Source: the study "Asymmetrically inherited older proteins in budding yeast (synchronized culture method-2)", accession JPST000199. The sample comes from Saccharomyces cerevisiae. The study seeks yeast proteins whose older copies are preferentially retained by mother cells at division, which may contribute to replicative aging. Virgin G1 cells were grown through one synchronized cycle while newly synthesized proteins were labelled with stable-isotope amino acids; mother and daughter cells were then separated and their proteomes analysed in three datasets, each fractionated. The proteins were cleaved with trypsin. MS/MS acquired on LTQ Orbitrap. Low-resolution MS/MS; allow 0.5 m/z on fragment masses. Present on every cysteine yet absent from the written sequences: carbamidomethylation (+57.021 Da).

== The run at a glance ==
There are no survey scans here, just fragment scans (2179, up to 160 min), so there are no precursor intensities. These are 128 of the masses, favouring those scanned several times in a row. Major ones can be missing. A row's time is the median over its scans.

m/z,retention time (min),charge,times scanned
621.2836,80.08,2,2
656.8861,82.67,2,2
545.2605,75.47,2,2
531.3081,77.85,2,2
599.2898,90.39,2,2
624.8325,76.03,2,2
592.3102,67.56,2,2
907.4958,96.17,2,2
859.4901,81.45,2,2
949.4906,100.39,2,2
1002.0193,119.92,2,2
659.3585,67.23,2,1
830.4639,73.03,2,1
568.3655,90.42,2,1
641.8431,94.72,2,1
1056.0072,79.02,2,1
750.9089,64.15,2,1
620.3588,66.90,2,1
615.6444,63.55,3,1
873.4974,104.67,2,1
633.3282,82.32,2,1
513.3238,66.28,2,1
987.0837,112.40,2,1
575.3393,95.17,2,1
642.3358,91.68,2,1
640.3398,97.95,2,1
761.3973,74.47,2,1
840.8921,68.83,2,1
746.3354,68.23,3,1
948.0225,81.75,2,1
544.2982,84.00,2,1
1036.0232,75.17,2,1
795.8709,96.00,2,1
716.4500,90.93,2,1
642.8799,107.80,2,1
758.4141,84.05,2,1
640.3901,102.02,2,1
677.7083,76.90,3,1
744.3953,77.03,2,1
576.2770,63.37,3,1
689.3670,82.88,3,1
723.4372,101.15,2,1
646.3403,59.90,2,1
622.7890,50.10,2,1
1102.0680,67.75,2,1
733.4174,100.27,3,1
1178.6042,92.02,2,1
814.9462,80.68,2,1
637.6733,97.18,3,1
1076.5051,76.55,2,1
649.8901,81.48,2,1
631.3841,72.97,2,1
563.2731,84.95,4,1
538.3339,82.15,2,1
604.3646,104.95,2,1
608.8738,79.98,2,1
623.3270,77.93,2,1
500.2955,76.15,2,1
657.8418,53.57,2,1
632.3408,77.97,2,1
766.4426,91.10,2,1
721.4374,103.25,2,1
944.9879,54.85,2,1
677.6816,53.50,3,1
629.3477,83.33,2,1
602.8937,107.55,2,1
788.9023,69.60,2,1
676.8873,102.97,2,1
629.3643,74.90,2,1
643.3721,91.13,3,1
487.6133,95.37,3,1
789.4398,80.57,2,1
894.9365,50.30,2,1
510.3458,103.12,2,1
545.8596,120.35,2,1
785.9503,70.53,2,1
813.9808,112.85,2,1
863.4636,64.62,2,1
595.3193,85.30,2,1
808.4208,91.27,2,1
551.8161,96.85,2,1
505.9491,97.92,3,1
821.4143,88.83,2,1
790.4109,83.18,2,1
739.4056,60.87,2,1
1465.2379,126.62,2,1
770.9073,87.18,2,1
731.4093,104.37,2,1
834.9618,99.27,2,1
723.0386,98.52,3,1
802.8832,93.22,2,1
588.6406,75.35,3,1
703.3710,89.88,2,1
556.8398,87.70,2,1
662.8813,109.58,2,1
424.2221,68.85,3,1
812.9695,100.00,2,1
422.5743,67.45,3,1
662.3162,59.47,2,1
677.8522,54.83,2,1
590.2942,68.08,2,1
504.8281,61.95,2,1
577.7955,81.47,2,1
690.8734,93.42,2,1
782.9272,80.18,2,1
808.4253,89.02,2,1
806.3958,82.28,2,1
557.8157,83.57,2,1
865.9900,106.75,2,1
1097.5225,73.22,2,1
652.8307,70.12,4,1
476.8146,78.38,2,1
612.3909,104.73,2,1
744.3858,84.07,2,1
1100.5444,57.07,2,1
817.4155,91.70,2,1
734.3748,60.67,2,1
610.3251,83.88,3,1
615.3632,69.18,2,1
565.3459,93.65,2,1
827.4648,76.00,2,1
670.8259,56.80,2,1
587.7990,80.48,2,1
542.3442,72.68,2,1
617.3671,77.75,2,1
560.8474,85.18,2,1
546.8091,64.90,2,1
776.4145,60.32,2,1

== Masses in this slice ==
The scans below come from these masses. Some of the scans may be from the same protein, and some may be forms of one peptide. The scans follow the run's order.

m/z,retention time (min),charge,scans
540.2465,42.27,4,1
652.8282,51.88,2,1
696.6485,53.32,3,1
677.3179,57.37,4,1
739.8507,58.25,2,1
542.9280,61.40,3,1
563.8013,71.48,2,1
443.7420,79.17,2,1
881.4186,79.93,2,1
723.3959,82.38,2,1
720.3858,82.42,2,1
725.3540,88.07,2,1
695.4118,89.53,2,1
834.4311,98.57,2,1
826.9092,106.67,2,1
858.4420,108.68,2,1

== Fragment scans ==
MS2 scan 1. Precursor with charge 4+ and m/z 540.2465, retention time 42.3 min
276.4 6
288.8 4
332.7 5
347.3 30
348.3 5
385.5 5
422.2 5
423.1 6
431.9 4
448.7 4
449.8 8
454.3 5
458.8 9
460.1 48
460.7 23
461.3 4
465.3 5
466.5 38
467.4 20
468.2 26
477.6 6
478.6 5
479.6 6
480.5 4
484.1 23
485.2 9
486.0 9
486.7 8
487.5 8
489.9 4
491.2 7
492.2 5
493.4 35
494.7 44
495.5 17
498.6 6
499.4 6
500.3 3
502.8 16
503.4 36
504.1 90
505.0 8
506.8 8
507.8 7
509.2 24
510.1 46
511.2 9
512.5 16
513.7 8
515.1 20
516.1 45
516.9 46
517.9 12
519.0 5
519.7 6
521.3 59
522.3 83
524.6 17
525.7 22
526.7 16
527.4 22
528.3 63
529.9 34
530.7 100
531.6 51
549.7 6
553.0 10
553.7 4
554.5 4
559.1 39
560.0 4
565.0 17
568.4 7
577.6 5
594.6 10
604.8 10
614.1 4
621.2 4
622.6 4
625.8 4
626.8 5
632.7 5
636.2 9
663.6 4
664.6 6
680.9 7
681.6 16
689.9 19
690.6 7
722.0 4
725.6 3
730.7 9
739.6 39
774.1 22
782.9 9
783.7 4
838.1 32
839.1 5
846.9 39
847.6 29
Sequence: DHYSHENDHQDVSQLATR[Label:13C(6)] (fairly high, 95%)
What each peak is: 466.5 -> y4, 512.5 -> y9^2+, 636.2 -> y16^3+, 689.9 -> b11^2+, 739.6 -> b12^2+, 493.4 -> b12^3+, 782.9 -> b13^2+, 846.9 -> b14^2+

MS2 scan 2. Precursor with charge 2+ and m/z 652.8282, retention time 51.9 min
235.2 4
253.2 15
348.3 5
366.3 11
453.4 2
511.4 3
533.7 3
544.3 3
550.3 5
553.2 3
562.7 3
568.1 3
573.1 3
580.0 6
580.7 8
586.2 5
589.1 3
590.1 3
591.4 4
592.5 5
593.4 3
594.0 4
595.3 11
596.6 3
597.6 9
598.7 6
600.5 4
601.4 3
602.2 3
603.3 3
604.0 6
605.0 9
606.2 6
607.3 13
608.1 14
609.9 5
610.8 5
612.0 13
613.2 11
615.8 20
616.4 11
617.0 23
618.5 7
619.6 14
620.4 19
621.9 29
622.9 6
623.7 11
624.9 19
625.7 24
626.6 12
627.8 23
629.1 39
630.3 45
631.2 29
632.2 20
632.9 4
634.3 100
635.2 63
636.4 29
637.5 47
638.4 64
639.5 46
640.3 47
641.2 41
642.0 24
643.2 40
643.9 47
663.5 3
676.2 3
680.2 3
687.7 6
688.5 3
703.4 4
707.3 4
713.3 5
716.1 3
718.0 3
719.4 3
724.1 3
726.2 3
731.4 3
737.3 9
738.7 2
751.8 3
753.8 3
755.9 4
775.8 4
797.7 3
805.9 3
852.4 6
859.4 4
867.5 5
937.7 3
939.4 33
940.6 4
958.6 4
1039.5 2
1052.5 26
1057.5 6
Sequence: DHLSDYQVVTK (fairly high, 90%)
What each peak is: 737.3 -> y6, 852.4 -> y7, 939.4 -> y8, 1052.5 -> y9, 595.3 -> y10^2+, 253.2 -> b2, 366.3 -> b3, 568.1 -> b5, 731.4 -> b6, 859.4 -> b7, 1057.5 -> b9, 719.4 -> y6-H2O, 550.3 -> b5-H2O, 713.3 -> b6-H2O, 1039.5 -> b9-H2O, 643.9 -> parent-H2O^2+, 940.6 -> y8 isotope

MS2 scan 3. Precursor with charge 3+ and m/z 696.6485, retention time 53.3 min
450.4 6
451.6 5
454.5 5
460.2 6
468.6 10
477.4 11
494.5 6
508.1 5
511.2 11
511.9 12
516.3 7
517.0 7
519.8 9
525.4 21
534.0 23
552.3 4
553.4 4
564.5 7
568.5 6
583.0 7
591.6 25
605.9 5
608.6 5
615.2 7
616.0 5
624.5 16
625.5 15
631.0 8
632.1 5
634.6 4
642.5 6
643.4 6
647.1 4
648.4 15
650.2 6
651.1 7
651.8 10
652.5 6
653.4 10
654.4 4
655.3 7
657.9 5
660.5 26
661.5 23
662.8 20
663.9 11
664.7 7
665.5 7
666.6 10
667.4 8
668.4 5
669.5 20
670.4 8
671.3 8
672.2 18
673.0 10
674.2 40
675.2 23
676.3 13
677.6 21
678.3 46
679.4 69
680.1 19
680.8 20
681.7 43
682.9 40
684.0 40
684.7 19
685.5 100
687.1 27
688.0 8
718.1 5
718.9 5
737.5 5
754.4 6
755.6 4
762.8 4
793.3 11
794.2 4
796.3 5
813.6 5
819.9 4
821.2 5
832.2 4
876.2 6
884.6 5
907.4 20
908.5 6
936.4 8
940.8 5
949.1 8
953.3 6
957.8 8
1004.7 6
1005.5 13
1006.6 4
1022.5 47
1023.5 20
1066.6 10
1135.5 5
Sequence: LCHSLNNNIDNNDNFQR (high, 99%)
What each peak is: 450.4 -> y3, 679.4 -> y5, 793.3 -> y6, 907.4 -> y7, 1022.5 -> y8, 511.9 -> y8^2+, 1135.5 -> y9, 953.3 -> b8, 477.4 -> b8^2+, 1066.6 -> b9, 534.0 -> b9^2+, 591.6 -> b10^2+, 648.4 -> b11^2+, 957.8 -> b16^2+, 794.2 -> y6 isotope, 908.5 -> y7 isotope, 1023.5 -> y8 isotope

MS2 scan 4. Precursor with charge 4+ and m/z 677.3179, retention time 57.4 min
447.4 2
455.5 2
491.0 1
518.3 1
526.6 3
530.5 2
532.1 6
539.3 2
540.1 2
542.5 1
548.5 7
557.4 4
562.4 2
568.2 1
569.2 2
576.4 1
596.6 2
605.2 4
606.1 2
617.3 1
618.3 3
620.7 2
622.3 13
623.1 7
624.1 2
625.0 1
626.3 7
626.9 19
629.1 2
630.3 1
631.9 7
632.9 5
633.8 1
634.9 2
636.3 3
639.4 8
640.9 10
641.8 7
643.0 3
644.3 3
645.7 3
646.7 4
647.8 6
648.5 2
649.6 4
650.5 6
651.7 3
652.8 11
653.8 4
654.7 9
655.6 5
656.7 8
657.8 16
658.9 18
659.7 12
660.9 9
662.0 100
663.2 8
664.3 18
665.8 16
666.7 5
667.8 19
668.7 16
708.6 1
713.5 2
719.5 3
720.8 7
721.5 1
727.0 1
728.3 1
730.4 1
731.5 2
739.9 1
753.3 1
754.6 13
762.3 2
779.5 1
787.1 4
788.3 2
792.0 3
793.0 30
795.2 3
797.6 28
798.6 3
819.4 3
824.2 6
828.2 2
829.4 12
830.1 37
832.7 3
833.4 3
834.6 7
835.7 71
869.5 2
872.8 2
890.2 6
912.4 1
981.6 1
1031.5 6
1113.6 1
Sequence: TTQDTFPHNAPASSPAYTDDAHSLR[Label:13C(6)] (high, 99%)
What each peak is: 819.4 -> y7, 713.5 -> y13^2+, 797.6 -> y15^2+, 639.4 -> y18^3+, 754.6 -> y21^3+, 793.0 -> y22^3+, 835.7 -> y23^3+

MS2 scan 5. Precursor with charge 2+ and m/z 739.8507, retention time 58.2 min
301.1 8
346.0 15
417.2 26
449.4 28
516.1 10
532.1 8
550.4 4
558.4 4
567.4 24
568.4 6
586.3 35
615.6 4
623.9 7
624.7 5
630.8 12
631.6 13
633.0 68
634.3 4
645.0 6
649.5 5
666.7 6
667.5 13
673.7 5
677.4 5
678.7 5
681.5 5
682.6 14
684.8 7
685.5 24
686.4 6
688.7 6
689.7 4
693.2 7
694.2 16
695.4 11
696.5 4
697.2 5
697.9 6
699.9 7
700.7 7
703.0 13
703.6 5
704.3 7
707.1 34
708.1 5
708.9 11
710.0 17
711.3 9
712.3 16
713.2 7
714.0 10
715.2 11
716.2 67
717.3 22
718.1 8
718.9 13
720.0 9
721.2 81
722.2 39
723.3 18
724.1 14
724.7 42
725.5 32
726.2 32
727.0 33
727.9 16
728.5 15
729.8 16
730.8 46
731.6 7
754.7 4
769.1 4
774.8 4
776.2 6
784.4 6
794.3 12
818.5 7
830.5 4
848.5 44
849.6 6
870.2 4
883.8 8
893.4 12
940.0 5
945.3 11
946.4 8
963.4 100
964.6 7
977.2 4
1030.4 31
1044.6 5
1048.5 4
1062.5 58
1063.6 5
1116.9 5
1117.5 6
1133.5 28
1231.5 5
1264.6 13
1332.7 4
Sequence: DVMAVDYVHSNTK (high, 99%)
What each peak is: 449.4 -> y4, 586.3 -> y5, 685.5 -> y6, 848.5 -> y7, 963.4 -> y8, 1062.5 -> y9, 1133.5 -> y10, 567.4 -> y10^2+, 1264.6 -> y11, 633.0 -> y11^2+, 682.6 -> y12^2+, 417.2 -> b4, 516.1 -> b5, 794.3 -> b7, 893.4 -> b8, 1030.4 -> b9, 1117.5 -> b10, 1231.5 -> b11, 1332.7 -> b12, 830.5 -> y7-H2O, 1044.6 -> y9-H2O, 730.8 -> parent-H2O^2+, 686.4 -> y6 isotope, 849.6 -> y7 isotope, 964.6 -> y8 isotope, 1063.6 -> y9 isotope

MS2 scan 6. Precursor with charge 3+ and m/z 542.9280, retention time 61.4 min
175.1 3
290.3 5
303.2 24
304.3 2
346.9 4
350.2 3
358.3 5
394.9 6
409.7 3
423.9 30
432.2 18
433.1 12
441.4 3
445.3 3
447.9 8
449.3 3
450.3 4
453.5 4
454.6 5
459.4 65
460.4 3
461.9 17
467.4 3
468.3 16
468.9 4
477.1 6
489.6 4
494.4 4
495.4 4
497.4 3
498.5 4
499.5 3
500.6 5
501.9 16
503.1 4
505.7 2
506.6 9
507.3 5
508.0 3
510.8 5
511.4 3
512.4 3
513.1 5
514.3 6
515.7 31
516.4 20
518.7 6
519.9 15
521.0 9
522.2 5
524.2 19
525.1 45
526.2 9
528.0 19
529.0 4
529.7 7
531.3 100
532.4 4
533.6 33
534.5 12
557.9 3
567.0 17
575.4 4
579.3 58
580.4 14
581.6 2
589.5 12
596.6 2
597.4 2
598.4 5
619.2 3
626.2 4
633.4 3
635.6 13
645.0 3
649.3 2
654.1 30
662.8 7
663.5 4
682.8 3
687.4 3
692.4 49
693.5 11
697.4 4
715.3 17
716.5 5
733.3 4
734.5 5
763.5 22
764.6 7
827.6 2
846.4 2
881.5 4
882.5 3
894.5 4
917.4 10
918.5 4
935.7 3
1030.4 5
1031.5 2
Sequence: EDIHTHMAIFEQR (high, 99%)
What each peak is: 175.1 -> y1, 303.2 -> y2, 432.2 -> y3, 579.3 -> y4, 692.4 -> y5, 763.5 -> y6, 894.5 -> y7, 516.4 -> y8^2+, 567.0 -> y9^2+, 635.6 -> y10^2+, 461.9 -> y11^3+, 733.3 -> b6, 468.3 -> b8^2+, 525.1 -> b9^2+, 662.8 -> b11^2+, 917.4 -> b8-H2O, 459.4 -> b8-H2O^2+, 589.5 -> b10-H2O^2+, 654.1 -> b11-H2O^2+, 423.9 -> b7-H2O^2+ or y10^3+, 580.4 -> y4 isotope, 693.5 -> y5 isotope, 764.6 -> y6 isotope, 918.5 -> b8-H2O isotope

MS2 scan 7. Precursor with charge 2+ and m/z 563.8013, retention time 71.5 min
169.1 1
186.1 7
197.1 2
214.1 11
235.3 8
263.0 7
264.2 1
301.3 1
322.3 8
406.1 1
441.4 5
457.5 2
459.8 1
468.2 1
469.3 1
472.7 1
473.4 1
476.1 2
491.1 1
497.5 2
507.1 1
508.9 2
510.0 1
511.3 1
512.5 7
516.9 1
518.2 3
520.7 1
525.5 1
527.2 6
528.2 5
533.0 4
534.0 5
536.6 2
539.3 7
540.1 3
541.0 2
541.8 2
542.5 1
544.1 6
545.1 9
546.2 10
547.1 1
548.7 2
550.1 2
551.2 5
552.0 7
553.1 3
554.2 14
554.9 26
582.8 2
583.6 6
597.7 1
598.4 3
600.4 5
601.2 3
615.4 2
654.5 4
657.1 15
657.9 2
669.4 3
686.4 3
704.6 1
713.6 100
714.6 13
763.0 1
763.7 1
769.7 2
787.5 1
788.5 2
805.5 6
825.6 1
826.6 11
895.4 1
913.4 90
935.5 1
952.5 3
Sequence: NVSGDAAALFR[Label:13C(6)] (high, 99%)
What each peak is: 441.4 -> y3, 512.5 -> y4, 583.6 -> y5, 654.5 -> y6, 826.6 -> y8, 913.4 -> y9, 214.1 -> b2, 615.4 -> b7, 686.4 -> b8, 527.2 -> b6-NH3, 598.4 -> b7-NH3, 669.4 -> b8-NH3, 186.1 -> a2, 554.9 -> parent-H2O^2+

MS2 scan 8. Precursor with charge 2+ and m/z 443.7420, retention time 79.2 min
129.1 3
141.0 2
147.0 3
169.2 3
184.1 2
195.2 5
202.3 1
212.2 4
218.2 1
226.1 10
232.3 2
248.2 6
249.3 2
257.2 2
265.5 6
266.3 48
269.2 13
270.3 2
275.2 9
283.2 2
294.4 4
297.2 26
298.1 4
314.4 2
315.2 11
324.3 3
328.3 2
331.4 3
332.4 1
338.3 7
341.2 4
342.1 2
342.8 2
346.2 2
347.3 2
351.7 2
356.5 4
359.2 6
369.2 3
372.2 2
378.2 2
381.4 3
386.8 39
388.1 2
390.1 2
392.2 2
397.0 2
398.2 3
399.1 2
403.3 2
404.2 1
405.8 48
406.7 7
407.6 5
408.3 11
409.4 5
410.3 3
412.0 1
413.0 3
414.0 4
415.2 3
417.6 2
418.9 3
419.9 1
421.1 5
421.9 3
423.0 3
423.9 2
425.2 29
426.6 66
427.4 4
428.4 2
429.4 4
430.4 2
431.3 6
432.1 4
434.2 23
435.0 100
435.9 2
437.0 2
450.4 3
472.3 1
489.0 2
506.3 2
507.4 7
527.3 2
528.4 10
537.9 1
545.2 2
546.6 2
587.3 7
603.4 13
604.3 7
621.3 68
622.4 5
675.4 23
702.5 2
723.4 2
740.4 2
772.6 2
Sequence: NPFFDLK[Label:13C(6)] (high, 98%)
What each peak is: 266.3 -> y2, 381.4 -> y3, 528.4 -> y4, 675.4 -> y5, 386.8 -> y6^2+, 212.2 -> b2, 359.2 -> b3, 506.3 -> b4, 621.3 -> b5, 248.2 -> y2-H2O, 195.2 -> b2-NH3, 341.2 -> b3-H2O, 603.4 -> b5-H2O, 435.0 -> parent-H2O^2+, 622.4 -> b5 isotope

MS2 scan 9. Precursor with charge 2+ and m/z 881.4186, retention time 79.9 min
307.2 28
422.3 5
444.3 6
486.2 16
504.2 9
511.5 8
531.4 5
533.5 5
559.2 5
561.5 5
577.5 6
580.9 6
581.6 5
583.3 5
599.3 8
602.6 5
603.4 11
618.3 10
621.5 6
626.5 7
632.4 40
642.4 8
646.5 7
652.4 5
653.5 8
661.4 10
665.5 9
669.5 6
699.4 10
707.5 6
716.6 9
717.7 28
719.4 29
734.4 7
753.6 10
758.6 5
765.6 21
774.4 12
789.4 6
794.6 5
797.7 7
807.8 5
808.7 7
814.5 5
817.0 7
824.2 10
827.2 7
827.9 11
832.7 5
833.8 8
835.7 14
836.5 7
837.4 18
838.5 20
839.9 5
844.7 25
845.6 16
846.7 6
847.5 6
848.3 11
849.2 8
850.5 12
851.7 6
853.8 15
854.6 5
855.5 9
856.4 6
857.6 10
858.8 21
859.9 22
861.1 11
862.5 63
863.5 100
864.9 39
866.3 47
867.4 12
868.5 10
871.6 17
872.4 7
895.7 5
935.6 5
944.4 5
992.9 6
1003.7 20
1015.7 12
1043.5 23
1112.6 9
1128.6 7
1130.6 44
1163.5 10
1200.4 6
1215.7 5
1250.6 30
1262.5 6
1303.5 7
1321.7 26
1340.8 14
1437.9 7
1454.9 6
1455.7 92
Sequence: DVLIASCHFSPLDCK (high, 99%)
What each peak is: 307.2 -> y2, 422.3 -> y3, 632.4 -> y5, 719.4 -> y6, 866.3 -> y7, 1003.7 -> y8, 1163.5 -> y9, 1250.6 -> y10, 1321.7 -> y11, 661.4 -> y11^2+, 774.4 -> y13^2+, 824.2 -> y14^2+, 599.3 -> b6, 1043.5 -> b9, 1130.6 -> b10, 1340.8 -> b12, 1455.7 -> b13, 581.6 -> b6-H2O, 1112.6 -> b10-H2O, 1437.9 -> b13-H2O, 867.4 -> y7 isotope

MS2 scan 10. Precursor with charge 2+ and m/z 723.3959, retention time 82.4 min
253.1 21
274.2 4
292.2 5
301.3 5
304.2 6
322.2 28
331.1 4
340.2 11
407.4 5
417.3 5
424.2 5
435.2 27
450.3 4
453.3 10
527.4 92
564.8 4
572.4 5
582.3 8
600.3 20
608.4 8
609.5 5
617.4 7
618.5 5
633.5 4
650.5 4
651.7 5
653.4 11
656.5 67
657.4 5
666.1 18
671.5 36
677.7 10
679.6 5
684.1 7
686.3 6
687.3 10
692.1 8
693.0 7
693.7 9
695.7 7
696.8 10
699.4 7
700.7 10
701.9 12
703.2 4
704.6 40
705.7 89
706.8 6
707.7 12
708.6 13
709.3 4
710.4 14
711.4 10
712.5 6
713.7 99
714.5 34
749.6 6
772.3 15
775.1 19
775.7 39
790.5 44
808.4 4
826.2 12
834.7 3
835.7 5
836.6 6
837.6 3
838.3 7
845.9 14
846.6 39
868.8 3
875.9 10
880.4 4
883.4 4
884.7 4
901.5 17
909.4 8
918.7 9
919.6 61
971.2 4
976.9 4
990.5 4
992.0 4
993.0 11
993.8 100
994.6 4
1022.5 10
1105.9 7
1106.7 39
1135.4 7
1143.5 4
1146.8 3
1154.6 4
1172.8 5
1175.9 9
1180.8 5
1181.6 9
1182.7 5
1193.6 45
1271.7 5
Sequence: DHSIFALEPGVVR[Label:13C(6)] (high, 99%)
What each peak is: 775.7 -> y7, 846.6 -> y8, 993.8 -> y9, 1106.7 -> y10, 1193.6 -> y11, 666.1 -> y12^2+, 253.1 -> b2, 340.2 -> b3, 453.3 -> b4, 600.3 -> b5, 671.5 -> b6, 322.2 -> b3-H2O, 435.2 -> b4-H2O, 582.3 -> b5-H2O, 653.4 -> b6-H2O, 572.4 -> a5, 994.6 -> y9 isotope

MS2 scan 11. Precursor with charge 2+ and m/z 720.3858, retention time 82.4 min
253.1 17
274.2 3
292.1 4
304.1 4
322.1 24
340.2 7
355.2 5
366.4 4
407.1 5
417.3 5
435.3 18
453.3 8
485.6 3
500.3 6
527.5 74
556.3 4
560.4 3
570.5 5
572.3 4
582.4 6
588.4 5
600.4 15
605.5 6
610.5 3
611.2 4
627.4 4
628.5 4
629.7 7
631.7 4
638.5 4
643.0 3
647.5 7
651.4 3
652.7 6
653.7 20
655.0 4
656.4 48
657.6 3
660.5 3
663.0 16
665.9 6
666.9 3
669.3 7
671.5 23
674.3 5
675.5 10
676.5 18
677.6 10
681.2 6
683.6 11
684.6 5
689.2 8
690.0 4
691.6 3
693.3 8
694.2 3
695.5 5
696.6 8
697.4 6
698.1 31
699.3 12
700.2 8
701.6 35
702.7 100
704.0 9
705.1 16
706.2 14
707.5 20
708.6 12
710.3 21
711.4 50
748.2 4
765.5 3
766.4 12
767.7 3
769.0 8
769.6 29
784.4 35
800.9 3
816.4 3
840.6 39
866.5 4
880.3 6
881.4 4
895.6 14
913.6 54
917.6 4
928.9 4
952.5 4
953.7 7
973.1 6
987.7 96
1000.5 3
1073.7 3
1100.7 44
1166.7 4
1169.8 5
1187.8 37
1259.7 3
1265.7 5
Relative to scan 10, the neutral mass is about 6.02 Da lighter. Recurring here: scan 10's b2, b3, b4, b5 and b6. Moved by the same mass: scan 10's y7 to 769.6, y8 to 840.6, y9 to 987.7, y10 to 1100.7, y11 to 1187.8.
Sequence: DHSIFALEPGVVR (high, 99%)
What each peak is: 274.2 -> y2, 527.5 -> y5, 656.4 -> y6, 769.6 -> y7, 840.6 -> y8, 987.7 -> y9, 1100.7 -> y10, 1187.8 -> y11, 663.0 -> y12^2+, 253.1 -> b2, 340.2 -> b3, 453.3 -> b4, 600.4 -> b5, 671.5 -> b6, 784.4 -> b7, 913.6 -> b8, 1166.7 -> b11, 1265.7 -> b12, 638.5 -> y6-H2O, 1169.8 -> y11-H2O, 322.1 -> b3-H2O, 435.3 -> b4-H2O, 582.4 -> b5-H2O, 766.4 -> b7-H2O, 895.6 -> b8-H2O, 572.3 -> a5, 711.4 -> parent-H2O^2+

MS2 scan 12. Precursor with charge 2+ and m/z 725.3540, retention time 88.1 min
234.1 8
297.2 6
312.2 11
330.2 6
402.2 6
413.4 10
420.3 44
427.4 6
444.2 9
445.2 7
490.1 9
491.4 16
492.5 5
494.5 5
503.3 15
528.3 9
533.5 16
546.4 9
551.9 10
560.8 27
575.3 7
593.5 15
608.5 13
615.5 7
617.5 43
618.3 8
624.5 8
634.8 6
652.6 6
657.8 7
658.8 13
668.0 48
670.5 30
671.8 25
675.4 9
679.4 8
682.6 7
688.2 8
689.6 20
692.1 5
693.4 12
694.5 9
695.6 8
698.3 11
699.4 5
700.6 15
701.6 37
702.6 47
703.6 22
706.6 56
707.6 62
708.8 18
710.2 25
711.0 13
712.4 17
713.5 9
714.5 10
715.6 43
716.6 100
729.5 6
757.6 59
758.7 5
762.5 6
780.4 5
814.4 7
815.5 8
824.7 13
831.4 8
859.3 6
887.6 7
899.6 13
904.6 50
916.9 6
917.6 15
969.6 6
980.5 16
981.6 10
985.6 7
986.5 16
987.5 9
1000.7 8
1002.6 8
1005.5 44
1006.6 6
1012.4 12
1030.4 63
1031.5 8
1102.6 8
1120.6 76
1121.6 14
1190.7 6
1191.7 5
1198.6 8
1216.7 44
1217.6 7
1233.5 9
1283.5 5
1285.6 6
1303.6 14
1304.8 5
Sequence: DTIDTFSHIWSK (high, 99%)
What each peak is: 234.1 -> y2, 420.3 -> y3, 533.5 -> y4, 670.5 -> y5, 757.6 -> y6, 904.6 -> y7, 1005.5 -> y8, 503.3 -> y8^2+, 1120.6 -> y9, 560.8 -> y9^2+, 1233.5 -> y10, 617.5 -> y10^2+, 668.0 -> y11^2+, 330.2 -> b3, 546.4 -> b5, 693.4 -> b6, 780.4 -> b7, 917.6 -> b8, 1030.4 -> b9, 1216.7 -> b10, 1303.6 -> b11, 402.2 -> y3-H2O, 887.6 -> y7-NH3, 1102.6 -> y9-H2O, 312.2 -> b3-H2O, 427.4 -> b4-H2O, 528.3 -> b5-H2O, 675.4 -> b6-H2O, 762.5 -> b7-H2O, 899.6 -> b8-H2O, 1012.4 -> b9-H2O, 1198.6 -> b10-H2O, 1285.6 -> b11-H2O, 716.6 -> parent-H2O^2+, 758.7 -> y6 isotope, 1006.6 -> y8 isotope, 1031.5 -> b9 isotope, 1121.6 -> y9 isotope, 1217.6 -> b10 isotope, 1304.8 -> b11 isotope

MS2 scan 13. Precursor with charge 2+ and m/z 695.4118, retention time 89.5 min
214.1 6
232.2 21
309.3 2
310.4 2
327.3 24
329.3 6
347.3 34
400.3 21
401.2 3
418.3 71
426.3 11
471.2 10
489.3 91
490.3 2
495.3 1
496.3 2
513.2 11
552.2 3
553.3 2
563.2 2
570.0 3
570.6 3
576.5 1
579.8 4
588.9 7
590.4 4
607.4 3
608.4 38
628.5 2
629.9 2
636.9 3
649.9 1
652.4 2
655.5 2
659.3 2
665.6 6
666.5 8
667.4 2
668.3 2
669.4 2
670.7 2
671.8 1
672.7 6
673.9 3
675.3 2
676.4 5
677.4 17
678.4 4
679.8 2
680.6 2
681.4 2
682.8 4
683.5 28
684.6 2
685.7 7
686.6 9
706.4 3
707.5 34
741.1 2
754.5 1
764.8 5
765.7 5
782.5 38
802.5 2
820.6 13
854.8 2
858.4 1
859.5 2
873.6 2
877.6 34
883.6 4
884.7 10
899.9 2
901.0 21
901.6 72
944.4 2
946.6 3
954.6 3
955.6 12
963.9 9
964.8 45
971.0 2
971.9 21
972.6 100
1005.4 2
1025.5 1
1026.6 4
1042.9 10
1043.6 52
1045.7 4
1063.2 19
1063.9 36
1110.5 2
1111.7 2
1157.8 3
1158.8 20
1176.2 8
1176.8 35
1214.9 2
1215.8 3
Sequence: NVIVSGIVLAADGR[Label:13C(6)] (high, 99%)
What each peak is: 608.4 -> y6, 707.5 -> y7, 820.6 -> y8, 877.6 -> y9, 964.8 -> y10, 1063.9 -> y11, 1176.8 -> y12, 588.9 -> y12^2+, 214.1 -> b2, 327.3 -> b3, 426.3 -> b4, 513.2 -> b5, 570.6 -> b6, 683.5 -> b7, 782.5 -> b8, 590.4 -> y6-H2O, 802.5 -> y8-H2O, 946.6 -> y10-H2O, 1045.7 -> y11-H2O, 1158.8 -> y12-H2O, 496.3 -> b5-NH3, 552.2 -> b6-H2O, 666.5 -> b7-NH3, 765.7 -> b8-NH3, 655.5 -> a7, 686.6 -> parent-H2O^2+, 667.4 -> b7-NH3 isotope, 684.6 -> b7 isotope

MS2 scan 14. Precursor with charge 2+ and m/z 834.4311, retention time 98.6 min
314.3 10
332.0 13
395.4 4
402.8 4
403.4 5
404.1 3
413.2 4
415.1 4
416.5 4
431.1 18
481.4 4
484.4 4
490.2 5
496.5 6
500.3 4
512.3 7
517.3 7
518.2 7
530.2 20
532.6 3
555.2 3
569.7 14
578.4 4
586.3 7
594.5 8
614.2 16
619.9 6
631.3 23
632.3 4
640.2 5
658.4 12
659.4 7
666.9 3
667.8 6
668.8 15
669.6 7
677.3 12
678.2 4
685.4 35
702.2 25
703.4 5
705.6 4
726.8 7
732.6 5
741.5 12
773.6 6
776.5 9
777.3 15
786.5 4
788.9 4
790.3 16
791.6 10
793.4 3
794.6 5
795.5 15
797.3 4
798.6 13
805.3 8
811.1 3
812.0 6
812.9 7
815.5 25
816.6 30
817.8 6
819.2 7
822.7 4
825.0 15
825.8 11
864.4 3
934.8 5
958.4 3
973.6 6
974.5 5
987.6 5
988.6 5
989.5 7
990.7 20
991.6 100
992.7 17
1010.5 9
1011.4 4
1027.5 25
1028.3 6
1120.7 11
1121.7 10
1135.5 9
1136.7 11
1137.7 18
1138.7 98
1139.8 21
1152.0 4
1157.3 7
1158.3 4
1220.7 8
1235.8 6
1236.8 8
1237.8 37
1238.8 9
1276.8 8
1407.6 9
Sequence: DTDVVFPVHFLMNK[Label:13C(6)] (high, 99%)
What each peak is: 658.4 -> y5, 795.5 -> y6, 991.6 -> y8, 1138.7 -> y9, 1237.8 -> y10, 668.8 -> y11^2+, 332.0 -> b3, 431.1 -> b4, 530.2 -> b5, 677.3 -> b6, 1010.5 -> b9, 1220.7 -> y10-NH3, 314.3 -> b3-H2O, 413.2 -> b4-H2O, 512.3 -> b5-H2O, 777.3 -> y6-H2O or y13^2+, 678.2 -> b6 isotope, 992.7 -> y8 isotope, 1011.4 -> b9 isotope, 1139.8 -> y9 isotope, 1238.8 -> y10 isotope

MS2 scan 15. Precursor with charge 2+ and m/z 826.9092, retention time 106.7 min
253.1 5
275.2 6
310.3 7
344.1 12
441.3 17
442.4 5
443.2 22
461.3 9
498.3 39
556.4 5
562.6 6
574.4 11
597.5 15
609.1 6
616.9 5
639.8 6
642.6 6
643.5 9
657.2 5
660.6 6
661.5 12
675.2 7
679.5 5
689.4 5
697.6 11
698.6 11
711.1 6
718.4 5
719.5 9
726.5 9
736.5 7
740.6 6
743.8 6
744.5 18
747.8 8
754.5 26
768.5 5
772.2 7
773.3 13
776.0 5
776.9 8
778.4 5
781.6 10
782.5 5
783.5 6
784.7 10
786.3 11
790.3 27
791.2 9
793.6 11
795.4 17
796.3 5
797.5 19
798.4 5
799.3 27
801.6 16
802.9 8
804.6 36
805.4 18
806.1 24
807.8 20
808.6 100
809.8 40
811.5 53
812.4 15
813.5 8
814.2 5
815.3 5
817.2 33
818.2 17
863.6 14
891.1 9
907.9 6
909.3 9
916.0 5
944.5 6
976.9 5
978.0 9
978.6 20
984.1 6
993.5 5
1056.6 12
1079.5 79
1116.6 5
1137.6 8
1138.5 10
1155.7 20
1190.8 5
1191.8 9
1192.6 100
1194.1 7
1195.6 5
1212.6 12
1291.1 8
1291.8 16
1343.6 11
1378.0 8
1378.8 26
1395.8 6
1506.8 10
Sequence: NCSVITDLFVGMYK[Label:13C(6)] (medium, 75%)
What each peak is: 863.6 -> y7, 978.6 -> y8, 1079.5 -> y9, 1192.6 -> y10, 1291.8 -> y11, 1378.8 -> y12, 275.2 -> b2, 461.3 -> b4, 675.2 -> b6, 790.3 -> b7, 344.1 -> b3-H2O, 443.2 -> b4-H2O, 773.3 -> b7-NH3, 791.2 -> b7 isotope

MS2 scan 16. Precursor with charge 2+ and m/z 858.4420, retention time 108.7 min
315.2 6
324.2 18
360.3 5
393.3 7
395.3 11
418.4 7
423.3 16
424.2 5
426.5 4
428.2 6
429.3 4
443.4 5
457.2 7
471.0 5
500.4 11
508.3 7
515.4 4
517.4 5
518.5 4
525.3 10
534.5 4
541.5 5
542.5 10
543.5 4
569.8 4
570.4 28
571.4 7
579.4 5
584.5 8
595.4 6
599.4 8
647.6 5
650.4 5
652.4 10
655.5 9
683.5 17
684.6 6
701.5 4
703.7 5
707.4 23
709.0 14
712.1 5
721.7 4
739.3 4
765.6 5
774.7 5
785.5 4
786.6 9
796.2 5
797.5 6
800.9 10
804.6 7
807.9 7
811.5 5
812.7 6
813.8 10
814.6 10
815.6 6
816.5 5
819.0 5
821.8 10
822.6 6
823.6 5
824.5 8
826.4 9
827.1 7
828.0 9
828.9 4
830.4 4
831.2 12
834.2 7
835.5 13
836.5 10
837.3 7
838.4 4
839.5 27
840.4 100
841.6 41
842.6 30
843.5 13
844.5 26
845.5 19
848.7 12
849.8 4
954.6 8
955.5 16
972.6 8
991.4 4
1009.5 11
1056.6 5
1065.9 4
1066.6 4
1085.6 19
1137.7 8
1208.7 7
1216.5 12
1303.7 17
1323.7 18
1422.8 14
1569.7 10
Sequence: DALLSMIQHGAADVFK (high, 99%)
What each peak is: 393.3 -> y3, 508.3 -> y4, 579.4 -> y5, 650.4 -> y6, 707.4 -> y7, 844.5 -> y8, 972.6 -> y9, 1085.6 -> y10, 1303.7 -> y12, 652.4 -> y12^2+, 709.0 -> y13^2+, 800.9 -> y15^2+, 500.4 -> b5, 1009.5 -> b9, 1066.6 -> b10, 1137.7 -> b11, 1208.7 -> b12, 1323.7 -> b13, 1422.8 -> b14, 1569.7 -> b15, 826.4 -> y8-H2O, 954.6 -> y9-H2O, 955.5 -> y9-NH3, 395.3 -> b4-H2O, 991.4 -> b9-H2O

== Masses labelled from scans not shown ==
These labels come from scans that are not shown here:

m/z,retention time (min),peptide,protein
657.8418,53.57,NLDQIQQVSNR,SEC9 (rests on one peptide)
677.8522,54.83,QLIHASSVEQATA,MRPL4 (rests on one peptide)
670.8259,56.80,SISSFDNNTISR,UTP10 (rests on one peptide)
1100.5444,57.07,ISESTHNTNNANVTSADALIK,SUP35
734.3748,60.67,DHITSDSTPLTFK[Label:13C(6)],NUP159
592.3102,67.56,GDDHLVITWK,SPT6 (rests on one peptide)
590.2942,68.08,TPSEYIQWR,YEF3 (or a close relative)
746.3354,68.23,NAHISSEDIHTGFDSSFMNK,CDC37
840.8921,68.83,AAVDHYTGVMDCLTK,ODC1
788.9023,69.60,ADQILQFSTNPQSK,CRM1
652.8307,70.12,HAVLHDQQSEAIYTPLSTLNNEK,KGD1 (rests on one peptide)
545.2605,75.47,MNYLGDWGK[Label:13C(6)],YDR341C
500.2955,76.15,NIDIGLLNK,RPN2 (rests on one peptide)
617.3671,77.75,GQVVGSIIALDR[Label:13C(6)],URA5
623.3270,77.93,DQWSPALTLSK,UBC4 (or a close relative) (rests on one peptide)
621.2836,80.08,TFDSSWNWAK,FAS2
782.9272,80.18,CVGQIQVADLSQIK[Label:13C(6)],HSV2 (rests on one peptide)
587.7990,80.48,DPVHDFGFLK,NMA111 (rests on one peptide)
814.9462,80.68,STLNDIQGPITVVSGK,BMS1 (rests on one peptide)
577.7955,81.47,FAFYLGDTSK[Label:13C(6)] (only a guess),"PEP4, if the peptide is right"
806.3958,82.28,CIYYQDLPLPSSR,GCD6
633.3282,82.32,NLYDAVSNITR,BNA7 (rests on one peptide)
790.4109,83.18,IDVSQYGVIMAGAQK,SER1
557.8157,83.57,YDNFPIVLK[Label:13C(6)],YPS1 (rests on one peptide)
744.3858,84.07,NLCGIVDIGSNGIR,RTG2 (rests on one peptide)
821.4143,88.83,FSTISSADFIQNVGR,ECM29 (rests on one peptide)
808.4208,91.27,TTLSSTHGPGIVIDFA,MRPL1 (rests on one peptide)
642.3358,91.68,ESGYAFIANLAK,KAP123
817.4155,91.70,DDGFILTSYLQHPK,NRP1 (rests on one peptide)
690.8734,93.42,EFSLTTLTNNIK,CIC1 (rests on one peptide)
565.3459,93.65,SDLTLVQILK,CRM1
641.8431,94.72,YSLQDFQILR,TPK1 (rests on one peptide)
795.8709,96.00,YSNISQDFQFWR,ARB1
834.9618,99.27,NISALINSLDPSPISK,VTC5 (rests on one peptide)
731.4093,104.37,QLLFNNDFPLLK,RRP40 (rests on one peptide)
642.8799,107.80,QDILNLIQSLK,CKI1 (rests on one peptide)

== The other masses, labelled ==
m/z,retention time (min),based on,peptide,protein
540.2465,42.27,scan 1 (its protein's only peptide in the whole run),DHYSHENDHQDVSQLATR[Label:13C(6)],ZRT2 (rests on one peptide)
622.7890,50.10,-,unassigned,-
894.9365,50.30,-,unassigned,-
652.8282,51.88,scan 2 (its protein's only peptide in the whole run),DHLSDYQVVTK,IRC25 (rests on one peptide)
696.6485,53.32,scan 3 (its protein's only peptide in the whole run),LCHSLNNNIDNNDNFQR,YFR045W (or a close relative) (rests on one peptide)
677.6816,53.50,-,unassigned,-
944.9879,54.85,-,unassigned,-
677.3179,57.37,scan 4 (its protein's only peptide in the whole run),TTQDTFPHNAPASSPAYTDDAHSLR[Label:13C(6)],YHL008C (rests on one peptide)
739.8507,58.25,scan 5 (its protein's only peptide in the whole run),DVMAVDYVHSNTK,YGR117C (rests on one peptide)
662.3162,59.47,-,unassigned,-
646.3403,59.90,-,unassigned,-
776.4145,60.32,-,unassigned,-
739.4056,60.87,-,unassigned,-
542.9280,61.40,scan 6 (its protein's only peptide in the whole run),EDIHTHMAIFEQR,RRP7 (rests on one peptide)
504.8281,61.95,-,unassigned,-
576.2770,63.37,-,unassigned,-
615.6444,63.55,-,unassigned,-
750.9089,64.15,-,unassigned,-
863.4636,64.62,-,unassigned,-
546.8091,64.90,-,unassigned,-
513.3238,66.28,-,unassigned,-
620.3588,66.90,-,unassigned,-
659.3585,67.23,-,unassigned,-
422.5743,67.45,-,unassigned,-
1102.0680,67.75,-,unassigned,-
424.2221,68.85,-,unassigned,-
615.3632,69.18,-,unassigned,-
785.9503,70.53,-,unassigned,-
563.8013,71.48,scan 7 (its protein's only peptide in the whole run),NVSGDAAALFR[Label:13C(6)],SWI3 (rests on one peptide)
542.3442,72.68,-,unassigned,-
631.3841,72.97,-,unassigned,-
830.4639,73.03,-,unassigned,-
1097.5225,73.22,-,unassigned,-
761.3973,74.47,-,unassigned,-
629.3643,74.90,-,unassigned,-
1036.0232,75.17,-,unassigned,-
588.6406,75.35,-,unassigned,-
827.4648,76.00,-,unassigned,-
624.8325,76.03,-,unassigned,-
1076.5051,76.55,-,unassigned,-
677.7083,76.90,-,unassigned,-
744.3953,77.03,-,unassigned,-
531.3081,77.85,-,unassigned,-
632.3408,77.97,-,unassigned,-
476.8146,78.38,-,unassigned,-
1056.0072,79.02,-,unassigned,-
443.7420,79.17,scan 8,NPFFDLK[Label:13C(6)],ISW1
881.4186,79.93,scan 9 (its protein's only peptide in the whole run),DVLIASCHFSPLDCK,RRT2 (rests on one peptide)
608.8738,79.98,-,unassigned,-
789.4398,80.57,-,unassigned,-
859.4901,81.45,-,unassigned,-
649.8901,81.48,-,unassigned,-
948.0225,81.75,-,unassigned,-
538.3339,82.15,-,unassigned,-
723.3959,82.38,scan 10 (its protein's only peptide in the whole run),DHSIFALEPGVVR[Label:13C(6)],MRP7 (rests on one peptide)
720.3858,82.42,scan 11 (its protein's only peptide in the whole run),DHSIFALEPGVVR,MRP7 (rests on one peptide)
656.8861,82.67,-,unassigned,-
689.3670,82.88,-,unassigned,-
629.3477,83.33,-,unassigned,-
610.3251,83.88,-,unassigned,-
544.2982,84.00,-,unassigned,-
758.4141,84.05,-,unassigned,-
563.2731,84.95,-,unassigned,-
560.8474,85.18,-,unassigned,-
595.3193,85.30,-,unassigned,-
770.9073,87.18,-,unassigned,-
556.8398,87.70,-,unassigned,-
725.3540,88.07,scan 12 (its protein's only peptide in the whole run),DTIDTFSHIWSK,UTP20 (rests on one peptide)
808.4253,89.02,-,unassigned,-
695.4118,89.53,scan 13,NVIVSGIVLAADGR[Label:13C(6)],ILS1
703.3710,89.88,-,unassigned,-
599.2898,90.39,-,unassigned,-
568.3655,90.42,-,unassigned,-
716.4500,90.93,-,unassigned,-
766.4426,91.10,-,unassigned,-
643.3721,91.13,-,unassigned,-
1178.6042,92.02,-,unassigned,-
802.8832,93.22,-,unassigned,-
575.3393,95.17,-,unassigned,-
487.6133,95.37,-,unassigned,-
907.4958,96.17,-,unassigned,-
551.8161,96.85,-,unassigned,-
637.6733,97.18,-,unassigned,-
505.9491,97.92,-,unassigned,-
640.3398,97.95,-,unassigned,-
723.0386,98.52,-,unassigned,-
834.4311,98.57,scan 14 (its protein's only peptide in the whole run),DTDVVFPVHFLMNK[Label:13C(6)],NUP157 (rests on one peptide)
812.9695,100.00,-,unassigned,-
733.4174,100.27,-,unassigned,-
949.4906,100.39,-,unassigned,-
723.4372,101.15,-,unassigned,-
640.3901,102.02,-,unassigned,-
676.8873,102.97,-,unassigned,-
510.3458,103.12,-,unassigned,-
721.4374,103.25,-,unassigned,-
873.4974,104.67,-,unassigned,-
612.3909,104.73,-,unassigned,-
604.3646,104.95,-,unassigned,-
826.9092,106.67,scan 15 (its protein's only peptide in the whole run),NCSVITDLFVGMYK[Label:13C(6)] (uncertain),"UBP12, if the peptide is right (rests on one peptide)"
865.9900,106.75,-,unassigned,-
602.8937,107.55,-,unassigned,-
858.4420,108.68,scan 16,DALLSMIQHGAADVFK,ISW1
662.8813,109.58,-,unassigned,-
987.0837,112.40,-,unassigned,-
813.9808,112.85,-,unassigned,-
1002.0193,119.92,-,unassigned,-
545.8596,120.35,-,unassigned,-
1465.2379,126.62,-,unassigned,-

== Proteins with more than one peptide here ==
- Scans 8 and 16: 2 peptides of ISWI chromatin-remodeling complex ATPase ISW1 (ISW1, P38144). These scans cover residues 669-684 and 973-979 of its 1129 residues.